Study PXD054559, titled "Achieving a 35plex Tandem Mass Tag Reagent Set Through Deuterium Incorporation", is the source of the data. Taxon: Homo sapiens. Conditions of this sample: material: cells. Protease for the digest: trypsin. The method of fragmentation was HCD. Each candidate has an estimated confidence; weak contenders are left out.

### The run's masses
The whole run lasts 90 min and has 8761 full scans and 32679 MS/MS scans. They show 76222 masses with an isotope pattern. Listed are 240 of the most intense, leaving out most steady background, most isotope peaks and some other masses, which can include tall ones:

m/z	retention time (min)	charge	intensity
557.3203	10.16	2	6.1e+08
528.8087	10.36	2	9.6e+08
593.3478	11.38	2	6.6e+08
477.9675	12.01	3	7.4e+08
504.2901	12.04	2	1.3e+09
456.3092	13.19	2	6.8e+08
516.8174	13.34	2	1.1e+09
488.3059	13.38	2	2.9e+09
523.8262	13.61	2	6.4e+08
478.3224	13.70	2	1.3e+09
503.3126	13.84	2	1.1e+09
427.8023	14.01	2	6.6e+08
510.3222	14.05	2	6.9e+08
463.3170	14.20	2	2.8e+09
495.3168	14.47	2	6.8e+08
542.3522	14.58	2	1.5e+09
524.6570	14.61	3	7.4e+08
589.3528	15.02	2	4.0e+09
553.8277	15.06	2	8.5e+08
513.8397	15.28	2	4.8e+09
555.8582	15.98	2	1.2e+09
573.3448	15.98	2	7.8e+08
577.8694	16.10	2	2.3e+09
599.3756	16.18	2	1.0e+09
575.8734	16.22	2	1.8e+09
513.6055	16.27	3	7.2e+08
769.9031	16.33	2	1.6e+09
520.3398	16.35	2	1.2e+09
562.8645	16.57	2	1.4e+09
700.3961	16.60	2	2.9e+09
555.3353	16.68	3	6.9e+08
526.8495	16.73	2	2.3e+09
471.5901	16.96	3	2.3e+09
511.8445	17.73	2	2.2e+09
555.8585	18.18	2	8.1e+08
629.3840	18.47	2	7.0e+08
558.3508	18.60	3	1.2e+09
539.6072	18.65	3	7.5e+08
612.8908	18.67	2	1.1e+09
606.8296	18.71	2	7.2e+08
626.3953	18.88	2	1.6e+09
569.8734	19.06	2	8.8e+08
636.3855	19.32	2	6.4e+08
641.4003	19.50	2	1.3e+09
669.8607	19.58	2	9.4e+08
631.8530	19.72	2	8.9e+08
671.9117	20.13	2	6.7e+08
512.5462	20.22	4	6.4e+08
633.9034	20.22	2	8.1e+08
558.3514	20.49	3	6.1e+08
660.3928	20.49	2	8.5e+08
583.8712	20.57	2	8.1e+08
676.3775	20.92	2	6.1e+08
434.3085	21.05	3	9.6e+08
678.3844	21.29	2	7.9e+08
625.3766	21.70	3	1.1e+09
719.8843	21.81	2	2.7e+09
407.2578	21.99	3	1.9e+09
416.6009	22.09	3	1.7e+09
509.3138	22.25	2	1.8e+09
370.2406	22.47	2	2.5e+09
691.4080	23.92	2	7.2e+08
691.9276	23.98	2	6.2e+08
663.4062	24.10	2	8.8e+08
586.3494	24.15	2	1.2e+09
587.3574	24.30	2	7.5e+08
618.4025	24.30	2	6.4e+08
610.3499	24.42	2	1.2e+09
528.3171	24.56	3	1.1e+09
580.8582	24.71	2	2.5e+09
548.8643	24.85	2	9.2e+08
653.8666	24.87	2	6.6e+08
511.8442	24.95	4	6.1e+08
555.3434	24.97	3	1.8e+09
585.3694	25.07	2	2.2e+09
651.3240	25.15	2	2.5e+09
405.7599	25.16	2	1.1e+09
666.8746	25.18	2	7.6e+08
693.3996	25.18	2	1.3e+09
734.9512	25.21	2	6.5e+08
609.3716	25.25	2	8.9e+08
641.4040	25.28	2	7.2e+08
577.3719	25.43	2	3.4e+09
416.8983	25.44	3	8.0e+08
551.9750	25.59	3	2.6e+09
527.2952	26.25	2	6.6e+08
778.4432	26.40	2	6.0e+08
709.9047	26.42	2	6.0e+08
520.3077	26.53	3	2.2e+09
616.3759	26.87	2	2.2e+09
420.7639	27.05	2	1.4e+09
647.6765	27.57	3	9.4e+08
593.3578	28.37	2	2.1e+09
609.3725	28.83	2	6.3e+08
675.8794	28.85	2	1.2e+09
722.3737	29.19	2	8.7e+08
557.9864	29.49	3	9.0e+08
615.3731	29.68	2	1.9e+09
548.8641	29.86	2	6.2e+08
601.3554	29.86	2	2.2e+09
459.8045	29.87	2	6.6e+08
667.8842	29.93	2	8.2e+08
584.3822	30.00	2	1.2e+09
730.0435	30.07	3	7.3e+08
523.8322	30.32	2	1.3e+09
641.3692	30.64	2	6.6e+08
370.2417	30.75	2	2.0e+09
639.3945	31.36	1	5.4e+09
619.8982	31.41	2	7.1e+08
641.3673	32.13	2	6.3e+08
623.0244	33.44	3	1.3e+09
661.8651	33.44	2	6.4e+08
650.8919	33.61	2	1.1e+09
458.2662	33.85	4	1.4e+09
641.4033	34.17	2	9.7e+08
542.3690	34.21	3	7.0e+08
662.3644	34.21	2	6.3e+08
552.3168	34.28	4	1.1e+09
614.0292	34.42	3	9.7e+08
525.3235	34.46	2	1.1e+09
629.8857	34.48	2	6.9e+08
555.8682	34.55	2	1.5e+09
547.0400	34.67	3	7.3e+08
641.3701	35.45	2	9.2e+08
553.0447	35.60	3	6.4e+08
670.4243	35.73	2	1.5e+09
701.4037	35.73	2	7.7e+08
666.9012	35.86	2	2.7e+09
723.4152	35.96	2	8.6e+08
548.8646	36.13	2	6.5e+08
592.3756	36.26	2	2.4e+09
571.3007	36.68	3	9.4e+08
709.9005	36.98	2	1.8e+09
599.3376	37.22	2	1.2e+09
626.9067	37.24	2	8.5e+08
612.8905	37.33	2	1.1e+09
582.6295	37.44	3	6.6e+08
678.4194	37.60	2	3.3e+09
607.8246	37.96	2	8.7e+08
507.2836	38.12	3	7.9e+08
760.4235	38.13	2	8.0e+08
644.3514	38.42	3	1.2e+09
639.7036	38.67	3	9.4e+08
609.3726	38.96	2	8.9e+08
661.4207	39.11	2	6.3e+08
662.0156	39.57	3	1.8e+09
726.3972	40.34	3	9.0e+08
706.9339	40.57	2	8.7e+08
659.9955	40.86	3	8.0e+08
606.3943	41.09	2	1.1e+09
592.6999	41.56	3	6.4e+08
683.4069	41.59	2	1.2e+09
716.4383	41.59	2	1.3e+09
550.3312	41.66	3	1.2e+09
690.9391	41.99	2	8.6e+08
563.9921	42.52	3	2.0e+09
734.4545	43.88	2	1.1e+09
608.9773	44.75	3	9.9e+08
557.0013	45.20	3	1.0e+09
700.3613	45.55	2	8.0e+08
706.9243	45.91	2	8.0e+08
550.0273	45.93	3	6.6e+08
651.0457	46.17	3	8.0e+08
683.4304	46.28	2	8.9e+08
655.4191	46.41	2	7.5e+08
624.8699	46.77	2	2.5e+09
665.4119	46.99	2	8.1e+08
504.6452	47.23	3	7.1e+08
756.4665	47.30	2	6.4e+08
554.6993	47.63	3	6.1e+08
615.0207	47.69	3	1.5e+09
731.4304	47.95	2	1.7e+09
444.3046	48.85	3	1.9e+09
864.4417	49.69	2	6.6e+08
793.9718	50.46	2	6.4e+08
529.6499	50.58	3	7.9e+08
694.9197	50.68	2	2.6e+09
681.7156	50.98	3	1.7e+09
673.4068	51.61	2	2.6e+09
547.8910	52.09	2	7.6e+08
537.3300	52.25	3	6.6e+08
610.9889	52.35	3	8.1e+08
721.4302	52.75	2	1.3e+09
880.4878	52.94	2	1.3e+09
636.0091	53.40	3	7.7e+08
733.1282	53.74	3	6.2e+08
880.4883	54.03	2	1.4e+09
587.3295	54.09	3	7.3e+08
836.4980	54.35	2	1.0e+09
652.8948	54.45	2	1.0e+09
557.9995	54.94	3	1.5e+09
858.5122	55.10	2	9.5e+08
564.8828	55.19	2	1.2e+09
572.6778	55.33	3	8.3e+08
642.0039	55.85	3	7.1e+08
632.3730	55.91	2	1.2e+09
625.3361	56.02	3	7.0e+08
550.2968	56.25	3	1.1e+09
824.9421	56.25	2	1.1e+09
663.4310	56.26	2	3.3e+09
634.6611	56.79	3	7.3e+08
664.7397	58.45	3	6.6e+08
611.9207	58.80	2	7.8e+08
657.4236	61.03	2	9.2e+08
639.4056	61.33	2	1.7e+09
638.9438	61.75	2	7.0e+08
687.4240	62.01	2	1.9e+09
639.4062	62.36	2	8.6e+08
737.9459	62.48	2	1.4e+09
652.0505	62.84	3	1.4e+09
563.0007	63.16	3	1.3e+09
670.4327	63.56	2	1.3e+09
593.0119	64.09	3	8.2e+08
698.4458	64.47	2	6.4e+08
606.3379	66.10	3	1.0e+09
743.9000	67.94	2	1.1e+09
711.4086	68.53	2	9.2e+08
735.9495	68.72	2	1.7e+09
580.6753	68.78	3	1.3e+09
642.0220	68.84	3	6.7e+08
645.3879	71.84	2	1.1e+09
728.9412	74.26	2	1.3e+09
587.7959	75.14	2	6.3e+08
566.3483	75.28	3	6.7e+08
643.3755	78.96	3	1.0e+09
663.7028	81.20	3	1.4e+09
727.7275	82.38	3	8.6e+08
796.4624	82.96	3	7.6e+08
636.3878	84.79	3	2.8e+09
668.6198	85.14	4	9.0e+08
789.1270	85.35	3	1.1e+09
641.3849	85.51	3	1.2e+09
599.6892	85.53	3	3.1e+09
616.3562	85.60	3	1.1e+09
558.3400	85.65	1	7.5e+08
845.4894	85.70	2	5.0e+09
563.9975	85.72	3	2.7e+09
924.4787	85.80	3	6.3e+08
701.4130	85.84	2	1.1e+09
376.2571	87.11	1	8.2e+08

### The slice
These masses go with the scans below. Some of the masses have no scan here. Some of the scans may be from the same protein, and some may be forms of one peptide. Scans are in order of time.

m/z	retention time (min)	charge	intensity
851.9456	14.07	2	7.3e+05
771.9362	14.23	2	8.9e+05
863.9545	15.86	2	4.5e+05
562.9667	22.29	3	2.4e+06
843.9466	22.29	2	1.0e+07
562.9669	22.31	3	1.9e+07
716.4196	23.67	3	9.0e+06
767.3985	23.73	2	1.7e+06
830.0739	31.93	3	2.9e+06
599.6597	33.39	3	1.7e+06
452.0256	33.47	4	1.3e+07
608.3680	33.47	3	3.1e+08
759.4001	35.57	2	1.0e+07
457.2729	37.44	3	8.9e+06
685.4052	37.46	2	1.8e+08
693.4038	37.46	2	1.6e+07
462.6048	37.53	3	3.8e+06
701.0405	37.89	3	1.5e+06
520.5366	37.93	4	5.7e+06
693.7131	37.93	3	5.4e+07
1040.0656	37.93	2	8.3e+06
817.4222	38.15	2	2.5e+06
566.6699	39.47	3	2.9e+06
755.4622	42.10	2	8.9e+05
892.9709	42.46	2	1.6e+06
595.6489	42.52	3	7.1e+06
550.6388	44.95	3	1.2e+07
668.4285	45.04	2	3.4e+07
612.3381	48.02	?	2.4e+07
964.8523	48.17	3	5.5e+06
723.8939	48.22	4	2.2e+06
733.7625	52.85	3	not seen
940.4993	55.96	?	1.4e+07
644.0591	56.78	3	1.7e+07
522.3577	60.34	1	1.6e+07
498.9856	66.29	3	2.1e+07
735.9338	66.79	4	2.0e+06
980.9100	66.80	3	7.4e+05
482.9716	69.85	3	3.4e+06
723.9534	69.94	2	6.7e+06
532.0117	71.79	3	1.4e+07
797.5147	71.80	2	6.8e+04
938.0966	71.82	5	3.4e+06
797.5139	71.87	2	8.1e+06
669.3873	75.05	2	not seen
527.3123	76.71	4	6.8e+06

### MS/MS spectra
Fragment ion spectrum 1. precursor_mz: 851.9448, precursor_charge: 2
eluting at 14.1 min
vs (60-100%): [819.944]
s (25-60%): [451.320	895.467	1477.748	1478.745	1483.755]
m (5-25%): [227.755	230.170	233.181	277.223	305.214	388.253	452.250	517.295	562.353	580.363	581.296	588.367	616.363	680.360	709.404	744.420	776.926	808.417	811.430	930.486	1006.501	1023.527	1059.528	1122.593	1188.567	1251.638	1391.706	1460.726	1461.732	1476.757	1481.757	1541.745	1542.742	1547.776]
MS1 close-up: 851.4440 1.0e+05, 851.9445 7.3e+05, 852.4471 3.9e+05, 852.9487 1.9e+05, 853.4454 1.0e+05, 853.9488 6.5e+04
Peptide call: [+304.2071]-M[+15.9949]EVQGEEEK[+304.2071]
Match confidence: almost certain
Source protein: Peroxisomal membrane protein PEX14 (PEX14, O75381)
Peak identities:
* 451.320 = y1
* 580.363 = y2
* 709.404 = y3
* 895.467 = y5
* 1023.527 = y6
* 1122.593 = y7
* 1251.638 = y8
* 452.250 = b1
* 581.296 = b2
* 680.360 = b3
* 808.417 = b4
* 562.353 = y2-H2O
* 1006.501 = y6-NH3
* 517.295 = b2-CH4SO
* 616.363 = b3-CH4SO
* 744.420 = b4-CH4SO
* 930.486 = b6-CH4SO
* 1059.528 = b7-CH4SO
* 1188.567 = b8-CH4SO
* 819.944 = precursor-CH4SO++
* 305.214 = whole tag

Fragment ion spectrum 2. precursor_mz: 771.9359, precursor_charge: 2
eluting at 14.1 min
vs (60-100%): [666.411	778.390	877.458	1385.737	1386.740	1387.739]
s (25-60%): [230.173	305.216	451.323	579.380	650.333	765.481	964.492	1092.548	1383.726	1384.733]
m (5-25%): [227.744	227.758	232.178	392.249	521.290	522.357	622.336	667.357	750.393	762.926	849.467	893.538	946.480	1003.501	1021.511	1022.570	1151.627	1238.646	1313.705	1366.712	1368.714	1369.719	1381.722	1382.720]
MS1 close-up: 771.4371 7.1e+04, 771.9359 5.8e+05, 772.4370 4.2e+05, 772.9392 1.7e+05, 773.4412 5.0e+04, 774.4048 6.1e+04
Peptide call: [+304.2071]-SEEQVSGAK[+304.2071]
Match confidence: almost certain
Source protein: 2-hydroxyacyl-CoA lyase 1 (HACL1, Q9UJ83)
Peak identities:
* 451.323 = y1
* 522.357 = y2
* 579.380 = y3
* 666.411 = y4
* 765.481 = y5
* 893.538 = y6
* 1022.570 = y7
* 1151.627 = y8
* 392.249 = b1
* 521.290 = b2
* 650.333 = b3
* 778.390 = b4
* 877.458 = b5
* 964.492 = b6
* 1021.511 = b7
* 1092.548 = b8
* 946.480 = b6-H2O
* 1003.501 = b7-H2O
* 622.336 = a3
* 750.393 = a4
* 849.467 = a5
* 762.926 = precursor-H2O++
* 305.216 = whole tag

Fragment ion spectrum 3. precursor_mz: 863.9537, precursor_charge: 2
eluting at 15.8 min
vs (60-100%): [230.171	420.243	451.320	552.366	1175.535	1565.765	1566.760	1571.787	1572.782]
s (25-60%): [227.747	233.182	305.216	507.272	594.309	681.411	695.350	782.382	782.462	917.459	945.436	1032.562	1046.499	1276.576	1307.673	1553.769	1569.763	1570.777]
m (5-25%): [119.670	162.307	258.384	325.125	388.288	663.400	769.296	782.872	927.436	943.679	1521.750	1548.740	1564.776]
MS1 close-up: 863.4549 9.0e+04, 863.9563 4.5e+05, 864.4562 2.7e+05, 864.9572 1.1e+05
Peptide call: [+304.2071]-DSSTSYTETK[+304.2071]
Match confidence: almost certain
Source protein: Apoptotic chromatin condensation inducer in the nucleus (ACIN1, Q9UKV3)
Peak identities:
* 451.320 = y1
* 552.366 = y2
* 681.411 = y3
* 782.462 = y4
* 1032.562 = y6
* 1307.673 = y9
* 420.243 = b1
* 507.272 = b2
* 594.309 = b3
* 695.350 = b4
* 782.382 = b5
* 945.436 = b6
* 1046.499 = b7
* 1175.535 = b8
* 1276.576 = b9
* 663.400 = y3-H2O
* 927.436 = b6-H2O
* 917.459 = a6
* 305.216 = whole tag

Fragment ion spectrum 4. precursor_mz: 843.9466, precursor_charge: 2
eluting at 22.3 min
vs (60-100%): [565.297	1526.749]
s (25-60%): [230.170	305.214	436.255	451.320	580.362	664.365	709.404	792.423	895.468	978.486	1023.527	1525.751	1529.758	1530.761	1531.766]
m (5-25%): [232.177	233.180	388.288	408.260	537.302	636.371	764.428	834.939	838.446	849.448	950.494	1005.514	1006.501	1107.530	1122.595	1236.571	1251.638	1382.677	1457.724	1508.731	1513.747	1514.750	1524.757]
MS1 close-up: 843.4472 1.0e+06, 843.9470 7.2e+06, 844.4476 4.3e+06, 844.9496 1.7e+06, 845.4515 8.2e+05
Relative to scan 1, the neutral mass is about 16.00 Da lighter. Shared peaks include that scan's y1, y2, y3, y5, y6, y7 and y8. Moved by the same mass: that scan's b1 to 436.255, b2 to 565.297, b3 to 664.365, b4 to 792.423.
Peptide call: [+304.2071]-MEVQGEEEK[+304.2071]
Match confidence: almost certain
Source protein: Peroxisomal membrane protein PEX14 (PEX14, O75381)
Peak identities:
* 451.320 = y1
* 580.362 = y2
* 709.404 = y3
* 838.446 = y4
* 895.468 = y5
* 1023.527 = y6
* 1122.595 = y7
* 1251.638 = y8
* 436.255 = b1
* 565.297 = b2
* 664.365 = b3
* 792.423 = b4
* 849.448 = b5
* 978.486 = b6
* 1107.530 = b7
* 1236.571 = b8
* 1005.514 = y6-H2O
* 1006.501 = y6-NH3
* 408.260 = a1
* 537.302 = a2
* 636.371 = a3
* 764.428 = a4
* 950.494 = a6
* 834.939 = precursor-H2O++
* 305.214 = whole tag

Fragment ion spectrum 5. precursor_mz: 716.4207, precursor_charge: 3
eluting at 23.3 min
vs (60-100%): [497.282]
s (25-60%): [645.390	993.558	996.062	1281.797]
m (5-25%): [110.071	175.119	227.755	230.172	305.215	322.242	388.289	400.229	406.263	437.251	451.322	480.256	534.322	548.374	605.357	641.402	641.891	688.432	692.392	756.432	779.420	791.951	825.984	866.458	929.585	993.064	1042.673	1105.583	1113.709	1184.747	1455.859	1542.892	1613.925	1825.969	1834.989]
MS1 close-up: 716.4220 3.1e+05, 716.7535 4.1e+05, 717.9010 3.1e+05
Peptide call: [+304.2071]-TQASSSPAALK[+304.2071]PPAGR
Match confidence: almost certain
Source protein: Bridge-like lipid transfer protein family member 3A (BLTP3A, Q6BDS2)
Peak identities:
* 175.119 = y1
* 400.229 = y4
* 497.282 = y5
* 929.585 = y6
* 1042.673 = y7
* 1113.709 = y8
* 1184.747 = y9
* 1281.797 = y10
* 641.402 = y10++
* 1455.859 = y12
* 1542.892 = y13
* 1613.925 = y14
* 406.263 = b1
* 534.322 = b2
* 605.357 = b3
* 692.392 = b4
* 779.420 = b5
* 866.458 = b6
* 1105.583 = b9
* 825.984 = b11++
* 480.256 = y5-NH3
* 305.215 = whole tag

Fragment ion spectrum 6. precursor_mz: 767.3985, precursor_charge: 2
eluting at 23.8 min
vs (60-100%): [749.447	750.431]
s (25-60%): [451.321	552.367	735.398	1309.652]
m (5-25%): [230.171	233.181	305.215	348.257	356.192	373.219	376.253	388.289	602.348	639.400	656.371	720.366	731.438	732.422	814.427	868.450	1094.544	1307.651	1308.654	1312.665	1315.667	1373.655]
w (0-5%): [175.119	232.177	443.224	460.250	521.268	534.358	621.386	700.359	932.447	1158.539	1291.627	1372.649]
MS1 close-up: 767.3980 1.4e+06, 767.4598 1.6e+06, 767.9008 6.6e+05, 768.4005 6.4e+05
Peptide call: [+304.2071]-APEPDLM[+15.9949]SPTR
Match confidence: highly likely
Source protein: Dedicator of cytokinesis protein 5 (DOCK5, Q9H7D0)
Peak identities:
* 175.119 = y1
* 373.219 = y3
* 460.250 = y4
* 720.366 = y6
* 932.447 = y8
* 1158.539 = y10
* 376.253 = b1
* 602.348 = b3
* 814.427 = b5
* 356.192 = y3-NH3
* 443.224 = y4-NH3
* 656.371 = y6-CH4SO
* 868.450 = y8-CH4SO
* 1094.544 = y10-CH4SO
* 348.257 = a1
* 735.398 = precursor-CH4SO++
* 305.215 = whole tag

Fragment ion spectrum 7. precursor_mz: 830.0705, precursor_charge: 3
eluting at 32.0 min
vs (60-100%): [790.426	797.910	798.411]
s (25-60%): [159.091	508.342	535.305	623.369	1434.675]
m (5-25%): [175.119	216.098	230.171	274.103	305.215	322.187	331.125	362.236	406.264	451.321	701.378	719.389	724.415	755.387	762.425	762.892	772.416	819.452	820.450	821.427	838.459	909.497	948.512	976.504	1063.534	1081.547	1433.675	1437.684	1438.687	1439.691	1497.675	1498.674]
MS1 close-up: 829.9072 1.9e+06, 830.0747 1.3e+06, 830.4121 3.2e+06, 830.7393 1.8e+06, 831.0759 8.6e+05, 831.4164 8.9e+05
Peptide call: [+304.2071]-TEPSAWSQDTGDANTN[+0.9840]GK[+304.2071]
Match confidence: almost certain
Source protein: Protein LYRIC (MTDH, Q86UE4)
Peak identities:
* 451.321 = y1
* 508.342 = y2
* 623.369 = y3
* 724.415 = y4
* 838.459 = y5
* 909.497 = y6
* 1081.547 = y8
* 406.264 = b1
* 535.305 = b2
* 719.389 = b4
* 790.426 = b5
* 976.504 = b6
* 1063.534 = b7
* 820.450 = y5-H2O
* 821.427 = y5-NH3
* 701.378 = b4-H2O
* 772.416 = b5-H2O
* 948.512 = a6
* 216.098 = internal SQ
* 274.103 = internal DTG
* 331.125 = internal SQD
* 159.091 = immonium W
* 305.215 = whole tag

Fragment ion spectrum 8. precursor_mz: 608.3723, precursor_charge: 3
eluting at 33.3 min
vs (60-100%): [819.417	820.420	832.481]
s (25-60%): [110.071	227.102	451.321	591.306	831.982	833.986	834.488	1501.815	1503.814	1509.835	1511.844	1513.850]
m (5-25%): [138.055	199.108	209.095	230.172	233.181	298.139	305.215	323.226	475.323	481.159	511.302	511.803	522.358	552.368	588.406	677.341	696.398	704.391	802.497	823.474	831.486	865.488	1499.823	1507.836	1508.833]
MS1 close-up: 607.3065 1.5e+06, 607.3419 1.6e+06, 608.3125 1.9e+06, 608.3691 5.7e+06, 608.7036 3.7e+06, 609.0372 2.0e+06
Peptide call: [+304.2071]-GLLVDRPSETK[+304.2071]
Match confidence: highly likely
Source protein: Apoptotic chromatin condensation inducer in the nucleus (ACIN1, Q9UKV3)
Peak identities:
* 451.321 = y1
* 552.368 = y2
* 865.488 = y5
* 511.302 = y6++
* 475.323 = b2
* 588.406 = b3
* 802.497 = b5
* 305.215 = whole tag
* 511.803 = y6++ isotope

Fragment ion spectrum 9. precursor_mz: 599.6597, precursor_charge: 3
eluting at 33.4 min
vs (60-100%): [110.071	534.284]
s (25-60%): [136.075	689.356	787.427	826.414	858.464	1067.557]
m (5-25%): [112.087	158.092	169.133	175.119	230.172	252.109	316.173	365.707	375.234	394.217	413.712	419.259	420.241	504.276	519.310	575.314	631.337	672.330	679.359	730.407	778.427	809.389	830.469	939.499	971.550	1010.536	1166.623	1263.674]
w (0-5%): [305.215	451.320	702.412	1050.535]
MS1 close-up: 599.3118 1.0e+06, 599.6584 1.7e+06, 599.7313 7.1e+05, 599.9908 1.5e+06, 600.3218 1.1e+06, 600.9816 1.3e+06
Peptide call: [+304.2071]-NDPVGAIHNAESLR
Match confidence: almost certain
Source protein: Mitochondrial chaperone BCS1 (BCS1L, Q9Y276)
Peak identities:
* 175.119 = y1
* 375.234 = y3
* 504.276 = y4
* 575.314 = y5
* 689.356 = y6
* 826.414 = y7
* 413.712 = y7++
* 939.499 = y8
* 1010.536 = y9
* 1067.557 = y10
* 1166.623 = y11
* 1263.674 = y12
* 419.259 = b1
* 534.284 = b2
* 631.337 = b3
* 730.407 = b4
* 787.427 = b5
* 858.464 = b6
* 971.550 = b7
* 158.092 = y1-NH3
* 672.330 = y6-NH3
* 809.389 = y7-NH3
* 1050.535 = y10-NH3
* 702.412 = a4
* 830.469 = a6
* 252.109 = internal HN
* 110.071 = immonium H
* 112.087 = immonium R-NH3
* 305.215 = whole tag

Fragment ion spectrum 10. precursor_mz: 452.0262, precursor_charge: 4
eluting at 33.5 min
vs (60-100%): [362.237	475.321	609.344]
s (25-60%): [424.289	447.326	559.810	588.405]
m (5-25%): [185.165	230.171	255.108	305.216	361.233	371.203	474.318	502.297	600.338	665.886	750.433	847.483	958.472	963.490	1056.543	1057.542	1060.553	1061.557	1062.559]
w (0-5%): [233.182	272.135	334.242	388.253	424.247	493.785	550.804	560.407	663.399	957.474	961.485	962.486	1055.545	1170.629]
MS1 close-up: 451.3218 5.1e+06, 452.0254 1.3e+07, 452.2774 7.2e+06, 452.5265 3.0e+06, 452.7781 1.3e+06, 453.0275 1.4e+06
Peptide call: [+304.2071]-GLLVDRPSET[-18.0106]K[+304.2071]
Match confidence: about even
Other possibilities: [+304.2071]-GLLVDRPS[-18.0106]ETK[+304.2071] (less likely); [+304.2071]-GLLVDRPSE[-18.0106]TK[+304.2071] (less likely)
Source protein: Apoptotic chromatin condensation inducer in the nucleus (ACIN1, Q9UKV3)
Peak identities for the leading candidate:
* 663.399 = y3
* 750.433 = y4
* 847.483 = y5
* 424.247 = y5++
* 502.297 = y6++
* 559.810 = y7++
* 609.344 = y8++
* 665.886 = y9++
* 362.237 = b1
* 475.321 = b2
* 588.405 = b3
* 493.785 = y6-NH3++
* 550.804 = y7-H2O++
* 600.338 = y8-H2O++
* 334.242 = a1
* 447.326 = a2
* 560.407 = a3
* 272.135 = internal DR
* 371.203 = internal VDR
* 305.216 = whole tag

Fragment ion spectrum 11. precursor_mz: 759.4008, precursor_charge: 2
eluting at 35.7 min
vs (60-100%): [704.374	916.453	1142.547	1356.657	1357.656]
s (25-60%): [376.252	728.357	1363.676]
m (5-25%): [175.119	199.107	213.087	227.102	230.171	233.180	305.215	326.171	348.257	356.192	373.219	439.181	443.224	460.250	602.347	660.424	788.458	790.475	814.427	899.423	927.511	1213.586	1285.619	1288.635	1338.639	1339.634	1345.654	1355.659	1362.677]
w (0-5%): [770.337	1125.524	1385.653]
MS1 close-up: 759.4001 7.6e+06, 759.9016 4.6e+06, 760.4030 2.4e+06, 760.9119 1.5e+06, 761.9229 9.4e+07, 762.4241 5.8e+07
Relative to scan 6, this peptide measures about 16.00 Da lighter. Recurring here: scan 6's b1, b3, b5, y1, y3 and y4. Moved by the same mass: scan 6's y6 to 704.374, y8 to 916.453, y10 to 1142.547.
Peptide call: [+304.2071]-APEPDLMSPTR
Match confidence: almost certain
Source protein: Dedicator of cytokinesis protein 5 (DOCK5, Q9H7D0)
Peak identities:
* 175.119 = y1
* 373.219 = y3
* 460.250 = y4
* 704.374 = y6
* 916.453 = y8
* 1142.547 = y10
* 376.252 = b1
* 602.347 = b3
* 814.427 = b5
* 927.511 = b6
* 356.192 = y3-NH3
* 443.224 = y4-NH3
* 899.423 = y8-NH3
* 1125.524 = y10-NH3
* 348.257 = a1
* 199.107 = internal PT
* 213.087 = internal PD
* 227.102 = internal PE
* 326.171 = internal PDL
* 439.181 = internal PEPD
* 305.215 = whole tag

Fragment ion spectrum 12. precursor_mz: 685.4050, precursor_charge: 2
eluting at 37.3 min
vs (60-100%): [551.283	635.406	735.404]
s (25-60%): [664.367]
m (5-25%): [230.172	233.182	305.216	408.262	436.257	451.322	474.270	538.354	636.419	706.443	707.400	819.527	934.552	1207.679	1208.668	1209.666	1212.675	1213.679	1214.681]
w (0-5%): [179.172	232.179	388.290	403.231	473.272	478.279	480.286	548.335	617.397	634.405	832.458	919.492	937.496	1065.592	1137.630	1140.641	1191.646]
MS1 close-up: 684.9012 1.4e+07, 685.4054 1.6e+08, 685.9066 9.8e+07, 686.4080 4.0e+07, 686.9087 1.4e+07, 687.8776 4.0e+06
Peptide call: [+304.2071]-MDLAPSK[+304.2071]
Match confidence: almost certain
Source protein: Microtubule-associated protein 4 (MAP4, P27816)
Peak identities:
* 451.322 = y1
* 538.354 = y2
* 635.406 = y3
* 706.443 = y4
* 819.527 = y5
* 934.552 = y6
* 436.257 = b1
* 551.283 = b2
* 664.367 = b3
* 735.404 = b4
* 832.458 = b5
* 919.492 = b6
* 617.397 = y3-H2O
* 408.262 = a1
* 305.216 = whole tag

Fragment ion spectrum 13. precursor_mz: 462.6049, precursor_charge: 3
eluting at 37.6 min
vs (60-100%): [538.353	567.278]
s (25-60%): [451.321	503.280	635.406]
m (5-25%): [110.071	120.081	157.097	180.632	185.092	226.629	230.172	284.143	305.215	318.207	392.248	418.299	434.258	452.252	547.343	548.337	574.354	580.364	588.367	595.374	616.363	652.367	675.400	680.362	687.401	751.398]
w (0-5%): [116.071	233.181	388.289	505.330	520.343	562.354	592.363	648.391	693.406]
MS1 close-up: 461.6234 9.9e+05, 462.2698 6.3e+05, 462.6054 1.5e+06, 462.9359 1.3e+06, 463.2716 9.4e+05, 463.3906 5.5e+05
Against scan 12, this peptide measures about 16.00 Da heavier. Recurring here: scan 12's y1, y2 and y3. Shifted by that mass: scan 12's b1 to 452.252, b2 to 567.278, b3 to 680.362, b4 to 751.398.
Peptide call: [+304.2071]-M[+15.9949]DLAPSK[+304.2071]
Match confidence: almost certain
Source protein: Microtubule-associated protein 4 (MAP4, P27816)
Peak identities:
* 451.321 = y1
* 538.353 = y2
* 635.406 = y3
* 318.207 = y3++
* 452.252 = b1
* 567.278 = b2
* 680.362 = b3
* 751.398 = b4
* 520.343 = y2-H2O
* 503.280 = b2-CH4SO
* 616.363 = b3-CH4SO
* 687.401 = b4-CH4SO
* 652.367 = a3
* 693.406 = precursor++
* 157.097 = internal PS-CO
* 185.092 = internal PS
* 305.215 = whole tag

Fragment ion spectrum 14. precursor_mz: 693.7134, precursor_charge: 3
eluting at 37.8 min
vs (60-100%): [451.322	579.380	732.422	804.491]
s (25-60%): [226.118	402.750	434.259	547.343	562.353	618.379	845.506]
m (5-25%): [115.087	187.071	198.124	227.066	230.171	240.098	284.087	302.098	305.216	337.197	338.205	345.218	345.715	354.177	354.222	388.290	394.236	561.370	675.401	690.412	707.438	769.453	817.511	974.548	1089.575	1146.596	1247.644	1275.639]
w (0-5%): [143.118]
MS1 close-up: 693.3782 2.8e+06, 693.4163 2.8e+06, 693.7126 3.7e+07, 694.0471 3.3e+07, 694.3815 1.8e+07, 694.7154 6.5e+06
Peptide call: [+304.2071]-ELAGGLEDGEPQQK[+304.2071]
Match confidence: almost certain
Source protein: Zinc phosphodiesterase ELAC protein 2 (ELAC2, Q9BQ52)
Peak identities:
* 451.322 = y1
* 579.380 = y2
* 707.438 = y3
* 354.222 = y3++
* 804.491 = y4
* 402.750 = y4++
* 434.259 = b1
* 547.343 = b2
* 618.379 = b3
* 675.401 = b4
* 732.422 = b5
* 845.506 = b6
* 974.548 = b7
* 1089.575 = b8
* 1146.596 = b9
* 1275.639 = b10
* 561.370 = y2-H2O
* 562.353 = y2-NH3
* 690.412 = y3-NH3
* 394.236 = y4-NH3++
* 817.511 = a6
* 1247.644 = a10
* 187.071 = internal GE
* 198.124 = internal PQ-CO
* 226.118 = internal PQ
* 284.087 = internal EDG-H2O
* 302.098 = internal EDG
* 354.177 = internal PQQ
* 305.216 = whole tag

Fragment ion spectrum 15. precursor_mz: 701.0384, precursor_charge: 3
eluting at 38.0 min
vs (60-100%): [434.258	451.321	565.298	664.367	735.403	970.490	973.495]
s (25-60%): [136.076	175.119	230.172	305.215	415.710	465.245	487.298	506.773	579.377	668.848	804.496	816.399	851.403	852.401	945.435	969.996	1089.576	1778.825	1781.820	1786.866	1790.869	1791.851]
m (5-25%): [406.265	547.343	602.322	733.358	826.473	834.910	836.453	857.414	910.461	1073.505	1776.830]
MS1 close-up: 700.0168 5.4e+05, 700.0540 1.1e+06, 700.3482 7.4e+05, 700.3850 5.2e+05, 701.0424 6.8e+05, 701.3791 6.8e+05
Peptide call: [+304.2071]-ELAGGLEDGEPQQK[+304.2071] with a sodium ion in place of a proton (+21.982 Da); the site is not settled
Match confidence: about even
Source protein: Zinc phosphodiesterase ELAC protein 2 (ELAC2, Q9BQ52), if the peptide is right
Peak identities:
* 451.321 = y1
* 579.377 = y2
* 804.496 = y4
* 506.773 = y6++
* 434.258 = b1
* 547.343 = b2
* 1089.576 = b8
* 406.265 = a1
* 305.215 = whole tag

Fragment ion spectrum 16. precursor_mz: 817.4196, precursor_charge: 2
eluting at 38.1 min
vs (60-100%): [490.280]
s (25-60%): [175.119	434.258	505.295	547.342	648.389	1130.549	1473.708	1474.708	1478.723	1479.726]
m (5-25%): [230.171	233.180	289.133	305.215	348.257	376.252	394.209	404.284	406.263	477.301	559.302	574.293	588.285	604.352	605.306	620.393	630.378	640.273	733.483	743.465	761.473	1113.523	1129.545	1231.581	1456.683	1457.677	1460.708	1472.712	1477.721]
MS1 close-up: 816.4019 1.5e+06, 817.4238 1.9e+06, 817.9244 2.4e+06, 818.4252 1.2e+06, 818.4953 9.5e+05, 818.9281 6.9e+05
Peptide call: [+304.2071]-AEPPQAMN[+0.9840]ALMR
Match confidence: more likely than not
Source protein: Interleukin enhancer-binding factor 3 (ILF3, Q12906), if the peptide is right
Peak identities:
* 175.119 = y1
* 490.280 = y4
* 605.306 = y5
* 1129.545 = y10
* 376.252 = b1
* 505.295 = b2
* 289.133 = y2-NH3
* 588.285 = y5-NH3
* 348.257 = a1
* 477.301 = a2
* 394.209 = internal PPQA
* 640.273 = internal PPQAMN[+0.9840]
* 305.215 = whole tag

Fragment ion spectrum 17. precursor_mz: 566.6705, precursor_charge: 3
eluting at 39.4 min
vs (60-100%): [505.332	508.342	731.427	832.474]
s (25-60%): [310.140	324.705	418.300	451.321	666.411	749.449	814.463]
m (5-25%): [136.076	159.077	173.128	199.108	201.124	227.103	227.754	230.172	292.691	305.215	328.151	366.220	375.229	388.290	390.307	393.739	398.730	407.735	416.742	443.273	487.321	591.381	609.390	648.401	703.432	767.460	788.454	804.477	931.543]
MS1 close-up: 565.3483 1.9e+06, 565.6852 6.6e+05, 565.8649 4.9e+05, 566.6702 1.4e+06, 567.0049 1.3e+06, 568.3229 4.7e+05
Peptide call: [+304.2071]-ISPETVTGTGK[+304.2071]
Match confidence: almost certain
Source protein: Microtubule-associated protein 4 (MAP4, P27816)
Peak identities:
* 451.321 = y1
* 508.342 = y2
* 609.390 = y3
* 666.411 = y4
* 767.460 = y5
* 418.300 = b1
* 505.332 = b2
* 731.427 = b4
* 832.474 = b5
* 931.543 = b6
* 591.381 = y3-H2O
* 648.401 = y4-H2O
* 324.705 = y4-H2O++
* 749.449 = y5-H2O
* 375.229 = y5-H2O++
* 487.321 = b2-H2O
* 814.463 = b5-H2O
* 390.307 = a1
* 703.432 = a4
* 804.477 = a5
* 159.077 = internal TG
* 173.128 = internal TV-CO
* 199.108 = internal PE-CO
* 201.124 = internal TV
* 227.103 = internal PE
* 310.140 = internal PET-H2O
* 328.151 = internal PET
* 305.215 = whole tag

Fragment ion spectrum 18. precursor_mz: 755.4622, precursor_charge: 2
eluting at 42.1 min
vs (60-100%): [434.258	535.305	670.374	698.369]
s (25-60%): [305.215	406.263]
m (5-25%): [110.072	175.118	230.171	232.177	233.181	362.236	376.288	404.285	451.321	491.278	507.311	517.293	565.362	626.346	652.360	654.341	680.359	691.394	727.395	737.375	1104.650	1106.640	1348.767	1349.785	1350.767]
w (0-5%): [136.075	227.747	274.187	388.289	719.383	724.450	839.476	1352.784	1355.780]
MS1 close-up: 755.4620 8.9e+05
Peptide call: [+304.2071]-TPSELINK[+304.2071]
Match confidence: highly likely
Source protein: a variant or close relative of Microtubule-associated protein 4 (MAP4, P27816)
Peak identities:
* 451.321 = y1
* 565.362 = y2
* 1104.650 = y7
* 406.263 = b1
* 719.383 = b4
* 691.394 = a4
* 305.215 = whole tag

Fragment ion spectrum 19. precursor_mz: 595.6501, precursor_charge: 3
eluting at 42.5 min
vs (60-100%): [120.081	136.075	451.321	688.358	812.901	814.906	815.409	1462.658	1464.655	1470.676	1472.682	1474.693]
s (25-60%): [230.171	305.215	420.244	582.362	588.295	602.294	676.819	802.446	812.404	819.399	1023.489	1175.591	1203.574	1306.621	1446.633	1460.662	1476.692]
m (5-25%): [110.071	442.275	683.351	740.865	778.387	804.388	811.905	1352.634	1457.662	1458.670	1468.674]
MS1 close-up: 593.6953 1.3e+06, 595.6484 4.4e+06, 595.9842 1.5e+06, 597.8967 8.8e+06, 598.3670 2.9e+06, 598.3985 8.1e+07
Peptide call: [+304.2071]-DREMFGYMK[+304.2071]
Match confidence: almost certain
Source protein: NADH dehydrogenase [ubiquinone] 1 subunit C2 (NDUFC2, O95298) (or a close relative)
Peak identities:
* 451.321 = y1
* 582.362 = y2
* 802.446 = y4
* 683.351 = y8++
* 420.244 = b1
* 1203.574 = b7
* 602.294 = b7++
* 688.358 = b3-NH3
* 819.399 = b4-NH3
* 1023.489 = b6-NH3
* 1175.591 = a7
* 120.081 = immonium F
* 136.075 = immonium Y
* 305.215 = whole tag

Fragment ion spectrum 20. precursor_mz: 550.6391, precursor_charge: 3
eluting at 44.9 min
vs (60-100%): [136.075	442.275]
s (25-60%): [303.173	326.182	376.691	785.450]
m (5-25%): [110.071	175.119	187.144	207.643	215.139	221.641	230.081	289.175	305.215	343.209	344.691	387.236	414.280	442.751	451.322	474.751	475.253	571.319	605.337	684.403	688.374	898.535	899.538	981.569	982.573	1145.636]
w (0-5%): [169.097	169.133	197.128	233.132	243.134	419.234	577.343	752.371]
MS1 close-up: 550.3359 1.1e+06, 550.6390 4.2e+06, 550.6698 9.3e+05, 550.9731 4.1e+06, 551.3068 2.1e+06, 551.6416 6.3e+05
Peptide call: [+304.2071]-HYM[+15.9949]ITLEVPAR
Match confidence: almost certain
Source protein: Mitochondrial chaperone BCS1 (BCS1L, Q9Y276)
Peak identities:
* 175.119 = y1
* 343.209 = y3
* 571.319 = y5
* 684.403 = y6
* 785.450 = y7
* 898.535 = y8
* 442.275 = b1
* 221.641 = b1++
* 605.337 = b2
* 303.173 = b2++
* 752.371 = b3
* 376.691 = b3++
* 326.182 = y3-NH3
* 981.569 = y9-CH4SO
* 688.374 = b3-CH4SO
* 474.751 = b5-H2O++
* 414.280 = a1
* 577.343 = a2
* 169.097 = internal PA
* 169.133 = internal VP-CO
* 187.144 = internal IT-CO
* 197.128 = internal VP
* 215.139 = internal IT
* 243.134 = internal LE
* 110.071 = immonium H
* 136.075 = immonium Y
* 305.215 = whole tag

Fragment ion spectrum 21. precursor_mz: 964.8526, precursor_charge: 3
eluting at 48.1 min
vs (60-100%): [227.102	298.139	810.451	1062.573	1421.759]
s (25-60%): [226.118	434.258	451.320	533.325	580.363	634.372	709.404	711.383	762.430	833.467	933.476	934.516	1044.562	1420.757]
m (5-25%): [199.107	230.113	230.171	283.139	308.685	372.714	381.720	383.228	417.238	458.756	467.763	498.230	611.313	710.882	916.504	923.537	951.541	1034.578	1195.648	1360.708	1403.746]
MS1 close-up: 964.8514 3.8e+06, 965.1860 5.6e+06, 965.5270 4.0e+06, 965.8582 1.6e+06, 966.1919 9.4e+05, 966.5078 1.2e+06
Peptide call: [+304.2071]-EVTQATQPEAIPQGTNITEEK[+304.2071]
Match confidence: almost certain
Source protein: BCL-6 corepressor (BCOR, Q6W2J9)
Peak identities:
* 451.320 = y1
* 580.363 = y2
* 709.404 = y3
* 810.451 = y4
* 923.537 = y5
* 1195.648 = y8
* 1420.757 = y10
* 710.882 = y10++
* 434.258 = b1
* 533.325 = b2
* 634.372 = b3
* 762.430 = b4
* 833.467 = b5
* 934.516 = b6
* 1062.573 = b7
* 916.504 = b6-H2O
* 1044.562 = b7-H2O
* 1034.578 = a7
* 199.107 = internal PE-CO
* 226.118 = internal QP
* 227.102 = internal PE
* 230.113 = internal TQ
* 283.139 = internal PQG
* 298.139 = internal PEA
* 498.230 = internal PQGTN
* 611.313 = internal PQGTNI
* 711.383 = y10++ isotope
* 1421.759 = y10 isotope

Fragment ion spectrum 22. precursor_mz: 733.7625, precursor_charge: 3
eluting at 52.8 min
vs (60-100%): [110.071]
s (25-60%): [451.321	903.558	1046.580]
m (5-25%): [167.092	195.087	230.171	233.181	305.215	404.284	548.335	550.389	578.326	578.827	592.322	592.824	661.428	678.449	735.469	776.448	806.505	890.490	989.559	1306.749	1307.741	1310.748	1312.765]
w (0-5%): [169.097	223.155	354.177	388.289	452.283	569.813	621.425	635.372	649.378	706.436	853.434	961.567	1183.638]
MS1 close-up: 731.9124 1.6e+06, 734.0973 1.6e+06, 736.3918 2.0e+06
Peptide call: [+304.2071]-VGSLDNVGHLPAGGAVK[+304.2071]
Match confidence: almost certain
Source protein: Microtubule-associated protein 4 (MAP4, P27816)
Peak identities:
* 451.321 = y1
* 550.389 = y2
* 621.425 = y3
* 678.449 = y4
* 735.469 = y5
* 806.505 = y6
* 903.558 = y7
* 452.283 = y7++
* 404.284 = b1
* 548.335 = b3
* 776.448 = b5
* 890.490 = b6
* 989.559 = b7
* 1046.580 = b8
* 1183.638 = b9
* 592.322 = b9++
* 961.567 = a7
* 167.092 = internal GH-CO
* 169.097 = internal PA
* 195.087 = internal GH
* 354.177 = internal PAGGA
* 110.071 = immonium H
* 305.215 = whole tag
* 592.824 = b9++ isotope

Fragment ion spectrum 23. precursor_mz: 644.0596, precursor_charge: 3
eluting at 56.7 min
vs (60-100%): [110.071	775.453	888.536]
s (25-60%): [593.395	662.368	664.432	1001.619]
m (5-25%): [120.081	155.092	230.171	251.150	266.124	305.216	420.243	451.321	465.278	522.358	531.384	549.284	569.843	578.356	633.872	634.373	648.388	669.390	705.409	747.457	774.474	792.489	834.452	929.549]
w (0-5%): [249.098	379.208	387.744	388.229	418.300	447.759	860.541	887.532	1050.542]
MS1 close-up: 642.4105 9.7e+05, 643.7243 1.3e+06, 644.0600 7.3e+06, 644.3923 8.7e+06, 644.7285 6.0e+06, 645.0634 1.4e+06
Peptide call: [+304.2071]-DEILLLHQAAAK[+304.2071]
Match confidence: almost certain
Source protein: Sarcolemmal membrane-associated protein (SLMAP, Q14BN4)
Peak identities:
* 451.321 = y1
* 522.358 = y2
* 593.395 = y3
* 664.432 = y4
* 792.489 = y5
* 929.549 = y6
* 465.278 = y6++
* 420.243 = b1
* 549.284 = b2
* 662.368 = b3
* 775.453 = b4
* 888.536 = b5
* 1001.619 = b6
* 569.843 = b7++
* 633.872 = b8++
* 669.390 = b9++
* 747.457 = y11-NH3++
* 634.373 = a3
* 860.541 = a5
* 251.150 = internal LH
* 266.124 = internal HQ
* 379.208 = internal LHQ
* 110.071 = immonium H
* 305.216 = whole tag

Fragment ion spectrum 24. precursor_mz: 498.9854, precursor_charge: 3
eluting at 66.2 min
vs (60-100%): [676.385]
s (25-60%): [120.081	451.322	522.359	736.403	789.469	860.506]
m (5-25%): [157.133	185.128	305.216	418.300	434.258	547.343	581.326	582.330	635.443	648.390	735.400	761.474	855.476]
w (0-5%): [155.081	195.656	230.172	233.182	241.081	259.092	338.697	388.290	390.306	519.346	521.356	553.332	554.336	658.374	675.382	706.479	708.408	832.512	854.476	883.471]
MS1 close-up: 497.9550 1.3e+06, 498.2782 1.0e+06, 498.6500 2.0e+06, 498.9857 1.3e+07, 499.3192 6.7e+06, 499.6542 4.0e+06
Peptide call: [+304.2071]-IEELALAK[+304.2071]
Match confidence: more likely than not
Other possibilities: [+304.2071]-IEELAIAK[+304.2071] (less likely)
Source protein: Apoptotic chromatin condensation inducer in the nucleus (ACIN1, Q9UKV3) (or a close relative)
Peak identities for the leading candidate:
* 451.322 = y1
* 522.359 = y2
* 635.443 = y3
* 706.479 = y4
* 418.300 = b1
* 547.343 = b2
* 676.385 = b3
* 789.469 = b4
* 860.506 = b5
* 658.374 = b3-H2O
* 390.306 = a1
* 519.346 = a2
* 648.390 = a3
* 761.474 = a4
* 832.512 = a5
* 157.133 = internal LA-CO
* 185.128 = internal LA
* 241.081 = internal EE-H2O
* 259.092 = internal EE
* 305.216 = whole tag

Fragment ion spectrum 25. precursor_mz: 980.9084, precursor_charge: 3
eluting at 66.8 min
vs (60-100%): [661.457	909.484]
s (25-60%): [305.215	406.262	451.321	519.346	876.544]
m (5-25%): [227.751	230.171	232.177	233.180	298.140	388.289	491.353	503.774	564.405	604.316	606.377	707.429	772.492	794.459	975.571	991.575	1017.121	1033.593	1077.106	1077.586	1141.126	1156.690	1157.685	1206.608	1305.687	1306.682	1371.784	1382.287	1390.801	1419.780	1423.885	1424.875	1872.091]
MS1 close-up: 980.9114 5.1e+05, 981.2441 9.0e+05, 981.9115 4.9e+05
Peptide call: [+304.2071]-TISTSDPAEVLVK[+304.2071]N[+0.9840]SQPIK[+304.2071]
Match confidence: almost certain
Source protein: Protein LYRIC (MTDH, Q86UE4)
Peak identities:
* 451.321 = y1
* 564.405 = y2
* 661.457 = y3
* 876.544 = y5
* 991.575 = y6
* 1423.885 = y7
* 406.262 = b1
* 519.346 = b2
* 606.377 = b3
* 707.429 = b4
* 794.459 = b5
* 909.484 = b6
* 1077.586 = b8
* 1206.608 = b9
* 1305.687 = b10
* 975.571 = b13++
* 772.492 = y4-NH3
* 491.353 = a2
* 298.140 = internal PAE
* 305.215 = whole tag
* 1306.682 = b10 isotope

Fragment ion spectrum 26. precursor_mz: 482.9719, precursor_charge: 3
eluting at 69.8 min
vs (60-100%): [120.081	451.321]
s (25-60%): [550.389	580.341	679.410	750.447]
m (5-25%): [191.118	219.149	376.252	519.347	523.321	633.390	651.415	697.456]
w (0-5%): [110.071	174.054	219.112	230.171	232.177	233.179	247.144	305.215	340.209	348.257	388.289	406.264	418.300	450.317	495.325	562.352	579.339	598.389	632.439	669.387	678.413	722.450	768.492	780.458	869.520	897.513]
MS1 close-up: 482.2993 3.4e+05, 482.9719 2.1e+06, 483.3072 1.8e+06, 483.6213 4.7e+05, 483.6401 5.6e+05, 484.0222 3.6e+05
Peptide call: [+304.2071]-AFGVAFVK[+304.2071]
Match confidence: almost certain
Source protein: Dedicator of cytokinesis protein 5 (DOCK5, Q9H7D0)
Peak identities:
* 451.321 = y1
* 550.389 = y2
* 697.456 = y3
* 768.492 = y4
* 376.252 = b1
* 523.321 = b2
* 580.341 = b3
* 679.410 = b4
* 750.447 = b5
* 897.513 = b6
* 348.257 = a1
* 495.325 = a2
* 651.415 = a4
* 722.450 = a5
* 869.520 = a6
* 191.118 = internal AF-CO
* 219.112 = internal AF
* 219.149 = internal FV-CO
* 247.144 = internal FV
* 120.081 = immonium F
* 305.215 = whole tag

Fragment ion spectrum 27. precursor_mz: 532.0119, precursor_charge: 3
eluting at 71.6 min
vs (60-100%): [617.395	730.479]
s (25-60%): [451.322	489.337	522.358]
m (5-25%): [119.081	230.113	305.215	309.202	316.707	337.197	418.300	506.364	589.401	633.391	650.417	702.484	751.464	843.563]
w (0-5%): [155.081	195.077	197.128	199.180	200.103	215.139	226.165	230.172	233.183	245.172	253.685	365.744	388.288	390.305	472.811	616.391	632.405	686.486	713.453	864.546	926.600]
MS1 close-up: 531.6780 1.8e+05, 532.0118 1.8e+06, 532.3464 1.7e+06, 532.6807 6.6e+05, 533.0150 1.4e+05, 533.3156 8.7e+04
Peptide call: [+304.2071]-LAQLITQAK[+304.2071]
Match confidence: almost certain
Source protein: Sphingomyelin phosphodiesterase 4 (SMPD4, Q9NXE4)
Peak identities:
* 451.322 = y1
* 226.165 = y1++
* 522.358 = y2
* 650.417 = y3
* 751.464 = y4
* 864.546 = y5
* 418.300 = b1
* 489.337 = b2
* 617.395 = b3
* 730.479 = b4
* 843.563 = b5
* 632.405 = y3-H2O
* 633.391 = y3-NH3
* 713.453 = b4-NH3
* 926.600 = b6-H2O
* 390.305 = a1
* 589.401 = a3
* 702.484 = a4
* 197.128 = internal IT-H2O
* 200.103 = internal AQ
* 215.139 = internal IT
* 230.113 = internal TQ
* 305.215 = whole tag

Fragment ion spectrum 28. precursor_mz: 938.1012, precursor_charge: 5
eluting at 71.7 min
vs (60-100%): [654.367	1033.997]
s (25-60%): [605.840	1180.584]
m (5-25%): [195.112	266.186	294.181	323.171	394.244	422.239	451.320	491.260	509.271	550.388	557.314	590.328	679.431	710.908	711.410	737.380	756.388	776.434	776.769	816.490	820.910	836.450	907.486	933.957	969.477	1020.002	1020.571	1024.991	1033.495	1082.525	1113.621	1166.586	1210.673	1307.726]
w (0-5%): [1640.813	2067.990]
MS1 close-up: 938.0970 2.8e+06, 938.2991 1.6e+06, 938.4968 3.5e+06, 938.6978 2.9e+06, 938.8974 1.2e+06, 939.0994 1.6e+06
Peptide call: [+304.2071]-EEEEEEK[+304.2071]EPEAEPPVPPQVSVEVALPPPAEHEVK[+304.2071]
Match confidence: highly likely
Source protein: Apoptotic chromatin condensation inducer in the nucleus (ACIN1, Q9UKV3)
Peak identities:
* 451.320 = y1
* 550.388 = y2
* 679.431 = y3
* 816.490 = y4
* 1113.621 = y7
* 557.314 = y7++
* 1210.673 = y8
* 605.840 = y8++
* 1307.726 = y9
* 654.367 = y9++
* 710.908 = y10++
* 776.434 = y19+++
* 756.388 = b7++
* 1640.813 = b8
* 820.910 = b8++
* 933.957 = b10++
* 969.477 = b11++
* 1033.997 = b12++
* 1082.525 = b13++
* 1180.584 = b15++
* 1024.991 = b12-H2O++
* 195.112 = internal PP
* 294.181 = internal PPV
* 323.171 = internal PPQ
* 422.239 = internal VPPQ
* 509.271 = internal PPQVS
* 711.410 = y10++ isotope
* 776.769 = y19+++ isotope

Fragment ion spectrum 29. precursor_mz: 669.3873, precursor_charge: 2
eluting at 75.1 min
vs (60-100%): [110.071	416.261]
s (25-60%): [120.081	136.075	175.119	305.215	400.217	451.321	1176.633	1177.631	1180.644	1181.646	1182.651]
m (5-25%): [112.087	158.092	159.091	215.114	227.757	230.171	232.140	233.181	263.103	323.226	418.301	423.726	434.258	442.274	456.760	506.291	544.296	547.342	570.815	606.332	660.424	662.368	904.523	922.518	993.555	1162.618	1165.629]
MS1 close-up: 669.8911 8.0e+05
Peptide call: [+304.2071]-ELLFDAIGR
Match confidence: highly likely
Source protein: DEP domain-containing protein 7 (DEPDC7, Q96QD5)
Peak identities:
* 175.119 = y1
* 232.140 = y2
* 416.261 = y4
* 904.523 = y8
* 434.258 = b1
* 547.342 = b2
* 660.424 = b3
* 922.518 = b5
* 993.555 = b6
* 158.092 = y1-NH3
* 215.114 = y2-NH3
* 112.087 = immonium R-NH3
* 120.081 = immonium F
* 305.215 = whole tag

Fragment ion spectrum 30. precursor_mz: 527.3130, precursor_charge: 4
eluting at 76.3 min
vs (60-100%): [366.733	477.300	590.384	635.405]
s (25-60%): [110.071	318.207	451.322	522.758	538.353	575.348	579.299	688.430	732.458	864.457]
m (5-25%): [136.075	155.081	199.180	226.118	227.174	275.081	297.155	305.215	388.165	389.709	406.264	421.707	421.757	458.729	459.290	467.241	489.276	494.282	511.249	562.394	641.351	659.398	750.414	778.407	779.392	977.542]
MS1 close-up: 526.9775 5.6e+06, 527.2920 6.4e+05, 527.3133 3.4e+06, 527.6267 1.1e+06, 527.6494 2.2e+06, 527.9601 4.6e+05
Peptide call: [+304.2071]-TAIC[+57.0215]NLILGNPPSK[+304.2071]
Match confidence: almost certain
Source protein: RNA-binding protein PNO1 (PNO1, Q9NRX1)
Peak identities:
* 451.322 = y1
* 538.353 = y2
* 635.405 = y3
* 318.207 = y3++
* 732.458 = y4
* 366.733 = y4++
* 406.264 = b1
* 477.300 = b2
* 590.384 = b3
* 750.414 = b4
* 864.457 = b5
* 977.542 = b6
* 459.290 = b2-H2O
* 562.394 = a3
* 199.180 = internal LI-CO
* 227.174 = internal LI
* 275.081 = internal C[+57.0215]N
* 388.165 = internal IC[+57.0215]N
* 305.215 = whole tag

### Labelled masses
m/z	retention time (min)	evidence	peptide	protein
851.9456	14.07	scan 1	[+304.2071]-M[+15.9949]EVQGEEEK[+304.2071]	PEX14
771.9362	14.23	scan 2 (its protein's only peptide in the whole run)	[+304.2071]-SEEQVSGAK[+304.2071]	HACL1 (rests on one peptide)
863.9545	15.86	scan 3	[+304.2071]-DSSTSYTETK[+304.2071]	ACIN1
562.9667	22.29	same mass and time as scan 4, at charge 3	[+304.2071]-MEVQGEEEK[+304.2071]	PEX14
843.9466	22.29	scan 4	[+304.2071]-MEVQGEEEK[+304.2071]	PEX14
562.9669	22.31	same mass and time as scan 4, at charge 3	[+304.2071]-MEVQGEEEK[+304.2071]	PEX14
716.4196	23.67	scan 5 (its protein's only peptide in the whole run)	[+304.2071]-TQASSSPAALK[+304.2071]PPAGR	BLTP3A (rests on one peptide)
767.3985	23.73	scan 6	[+304.2071]-APEPDLM[+15.9949]SPTR	DOCK5
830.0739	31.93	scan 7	[+304.2071]-TEPSAWSQDTGDANTN[+0.9840]GK[+304.2071]	MTDH
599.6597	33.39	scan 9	[+304.2071]-NDPVGAIHNAESLR	BCS1L
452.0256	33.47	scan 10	[+304.2071]-GLLVDRPSET[-18.0106]K[+304.2071] (site uncertain)	ACIN1
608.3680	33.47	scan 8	[+304.2071]-GLLVDRPSETK[+304.2071]	ACIN1
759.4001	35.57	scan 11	[+304.2071]-APEPDLMSPTR	DOCK5
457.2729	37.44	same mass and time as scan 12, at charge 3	[+304.2071]-MDLAPSK[+304.2071]	MAP4
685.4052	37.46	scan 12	[+304.2071]-MDLAPSK[+304.2071]	MAP4
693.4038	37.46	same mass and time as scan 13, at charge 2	[+304.2071]-M[+15.9949]DLAPSK[+304.2071]	MAP4
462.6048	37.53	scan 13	[+304.2071]-M[+15.9949]DLAPSK[+304.2071]	MAP4
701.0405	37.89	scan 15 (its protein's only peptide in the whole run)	[+304.2071]-ELAGGLEDGEPQQK[+304.2071] + a sodium ion in place of a proton (+21.982 Da) (site open) (only a guess)	ELAC2, if the peptide is right (rests on one peptide)
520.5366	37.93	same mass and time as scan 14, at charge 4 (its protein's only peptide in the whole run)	[+304.2071]-ELAGGLEDGEPQQK[+304.2071]	ELAC2 (rests on one peptide)
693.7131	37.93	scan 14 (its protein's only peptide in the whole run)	[+304.2071]-ELAGGLEDGEPQQK[+304.2071]	ELAC2 (rests on one peptide)
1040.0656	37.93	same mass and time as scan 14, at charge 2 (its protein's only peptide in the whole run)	[+304.2071]-ELAGGLEDGEPQQK[+304.2071]	ELAC2 (rests on one peptide)
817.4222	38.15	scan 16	[+304.2071]-AEPPQAMN[+0.9840]ALMR (uncertain)	ILF3, if the peptide is right
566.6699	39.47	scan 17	[+304.2071]-ISPETVTGTGK[+304.2071]	MAP4
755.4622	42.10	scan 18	[+304.2071]-TPSELINK[+304.2071]	a variant or close relative of MAP4
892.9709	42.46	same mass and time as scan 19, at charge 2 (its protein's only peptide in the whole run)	[+304.2071]-DREMFGYMK[+304.2071]	NDUFC2 (or a close relative) (rests on one peptide)
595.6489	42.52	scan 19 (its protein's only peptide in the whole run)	[+304.2071]-DREMFGYMK[+304.2071]	NDUFC2 (or a close relative) (rests on one peptide)
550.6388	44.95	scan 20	[+304.2071]-HYM[+15.9949]ITLEVPAR	BCS1L
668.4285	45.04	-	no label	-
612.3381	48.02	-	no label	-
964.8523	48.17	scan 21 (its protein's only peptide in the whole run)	[+304.2071]-EVTQATQPEAIPQGTNITEEK[+304.2071]	BCOR (rests on one peptide)
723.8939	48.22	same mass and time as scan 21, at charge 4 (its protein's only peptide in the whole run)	[+304.2071]-EVTQATQPEAIPQGTNITEEK[+304.2071]	BCOR (rests on one peptide)
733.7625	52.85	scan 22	[+304.2071]-VGSLDNVGHLPAGGAVK[+304.2071]	MAP4
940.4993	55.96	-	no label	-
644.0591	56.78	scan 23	[+304.2071]-DEILLLHQAAAK[+304.2071]	SLMAP
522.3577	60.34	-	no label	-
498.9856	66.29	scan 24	[+304.2071]-IEELALAK[+304.2071] (I or L uncertain)	ACIN1 (or a close relative)
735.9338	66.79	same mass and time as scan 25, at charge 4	[+304.2071]-TISTSDPAEVLVK[+304.2071]N[+0.9840]SQPIK[+304.2071]	MTDH
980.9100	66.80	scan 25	[+304.2071]-TISTSDPAEVLVK[+304.2071]N[+0.9840]SQPIK[+304.2071]	MTDH
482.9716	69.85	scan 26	[+304.2071]-AFGVAFVK[+304.2071]	DOCK5
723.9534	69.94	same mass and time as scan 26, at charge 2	[+304.2071]-AFGVAFVK[+304.2071]	DOCK5
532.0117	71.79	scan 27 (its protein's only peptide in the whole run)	[+304.2071]-LAQLITQAK[+304.2071]	SMPD4 (rests on one peptide)
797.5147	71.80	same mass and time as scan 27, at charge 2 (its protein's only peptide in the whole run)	[+304.2071]-LAQLITQAK[+304.2071]	SMPD4 (rests on one peptide)
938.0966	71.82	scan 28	[+304.2071]-EEEEEEK[+304.2071]EPEAEPPVPPQVSVEVALPPPAEHEVK[+304.2071]	ACIN1
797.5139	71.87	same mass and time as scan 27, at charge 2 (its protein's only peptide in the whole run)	[+304.2071]-LAQLITQAK[+304.2071]	SMPD4 (rests on one peptide)
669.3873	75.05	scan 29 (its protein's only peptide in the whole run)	[+304.2071]-ELLFDAIGR	DEPDC7 (rests on one peptide)
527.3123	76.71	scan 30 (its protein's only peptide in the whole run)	[+304.2071]-TAIC[+57.0215]NLILGNPPSK[+304.2071]	PNO1 (rests on one peptide)

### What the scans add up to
- Scans 3, 8, 10, 24 and 28: 4 peptides of Apoptotic chromatin condensation inducer in the nucleus (ACIN1, Q9UKV3). These scans cover residues 533-540, 663-672, 936-969 and 1097-1107 of its 1341 residues. 1 of the peptides could also come from a close relative.
- Scans 6, 11 and 26: 2 peptides of Dedicator of cytokinesis protein 5 (DOCK5, Q9H7D0). These scans cover residues 546-553 and 1749-1759 of its 1870 residues.
- Scans 7 and 25: 2 peptides of Protein LYRIC (MTDH, Q86UE4). These scans cover residues 317-334 and 492-510 of its 582 residues.
- Scans 9 and 20: 2 peptides of Mitochondrial chaperone BCS1 (BCS1L, Q9Y276). These scans cover residues 46-56 and 405-418 of its 419 residues.
- Scans 12, 13, 17, 18 and 22: 4 peptides of Microtubule-associated protein 4 (MAP4, P27816) or of its close relatives.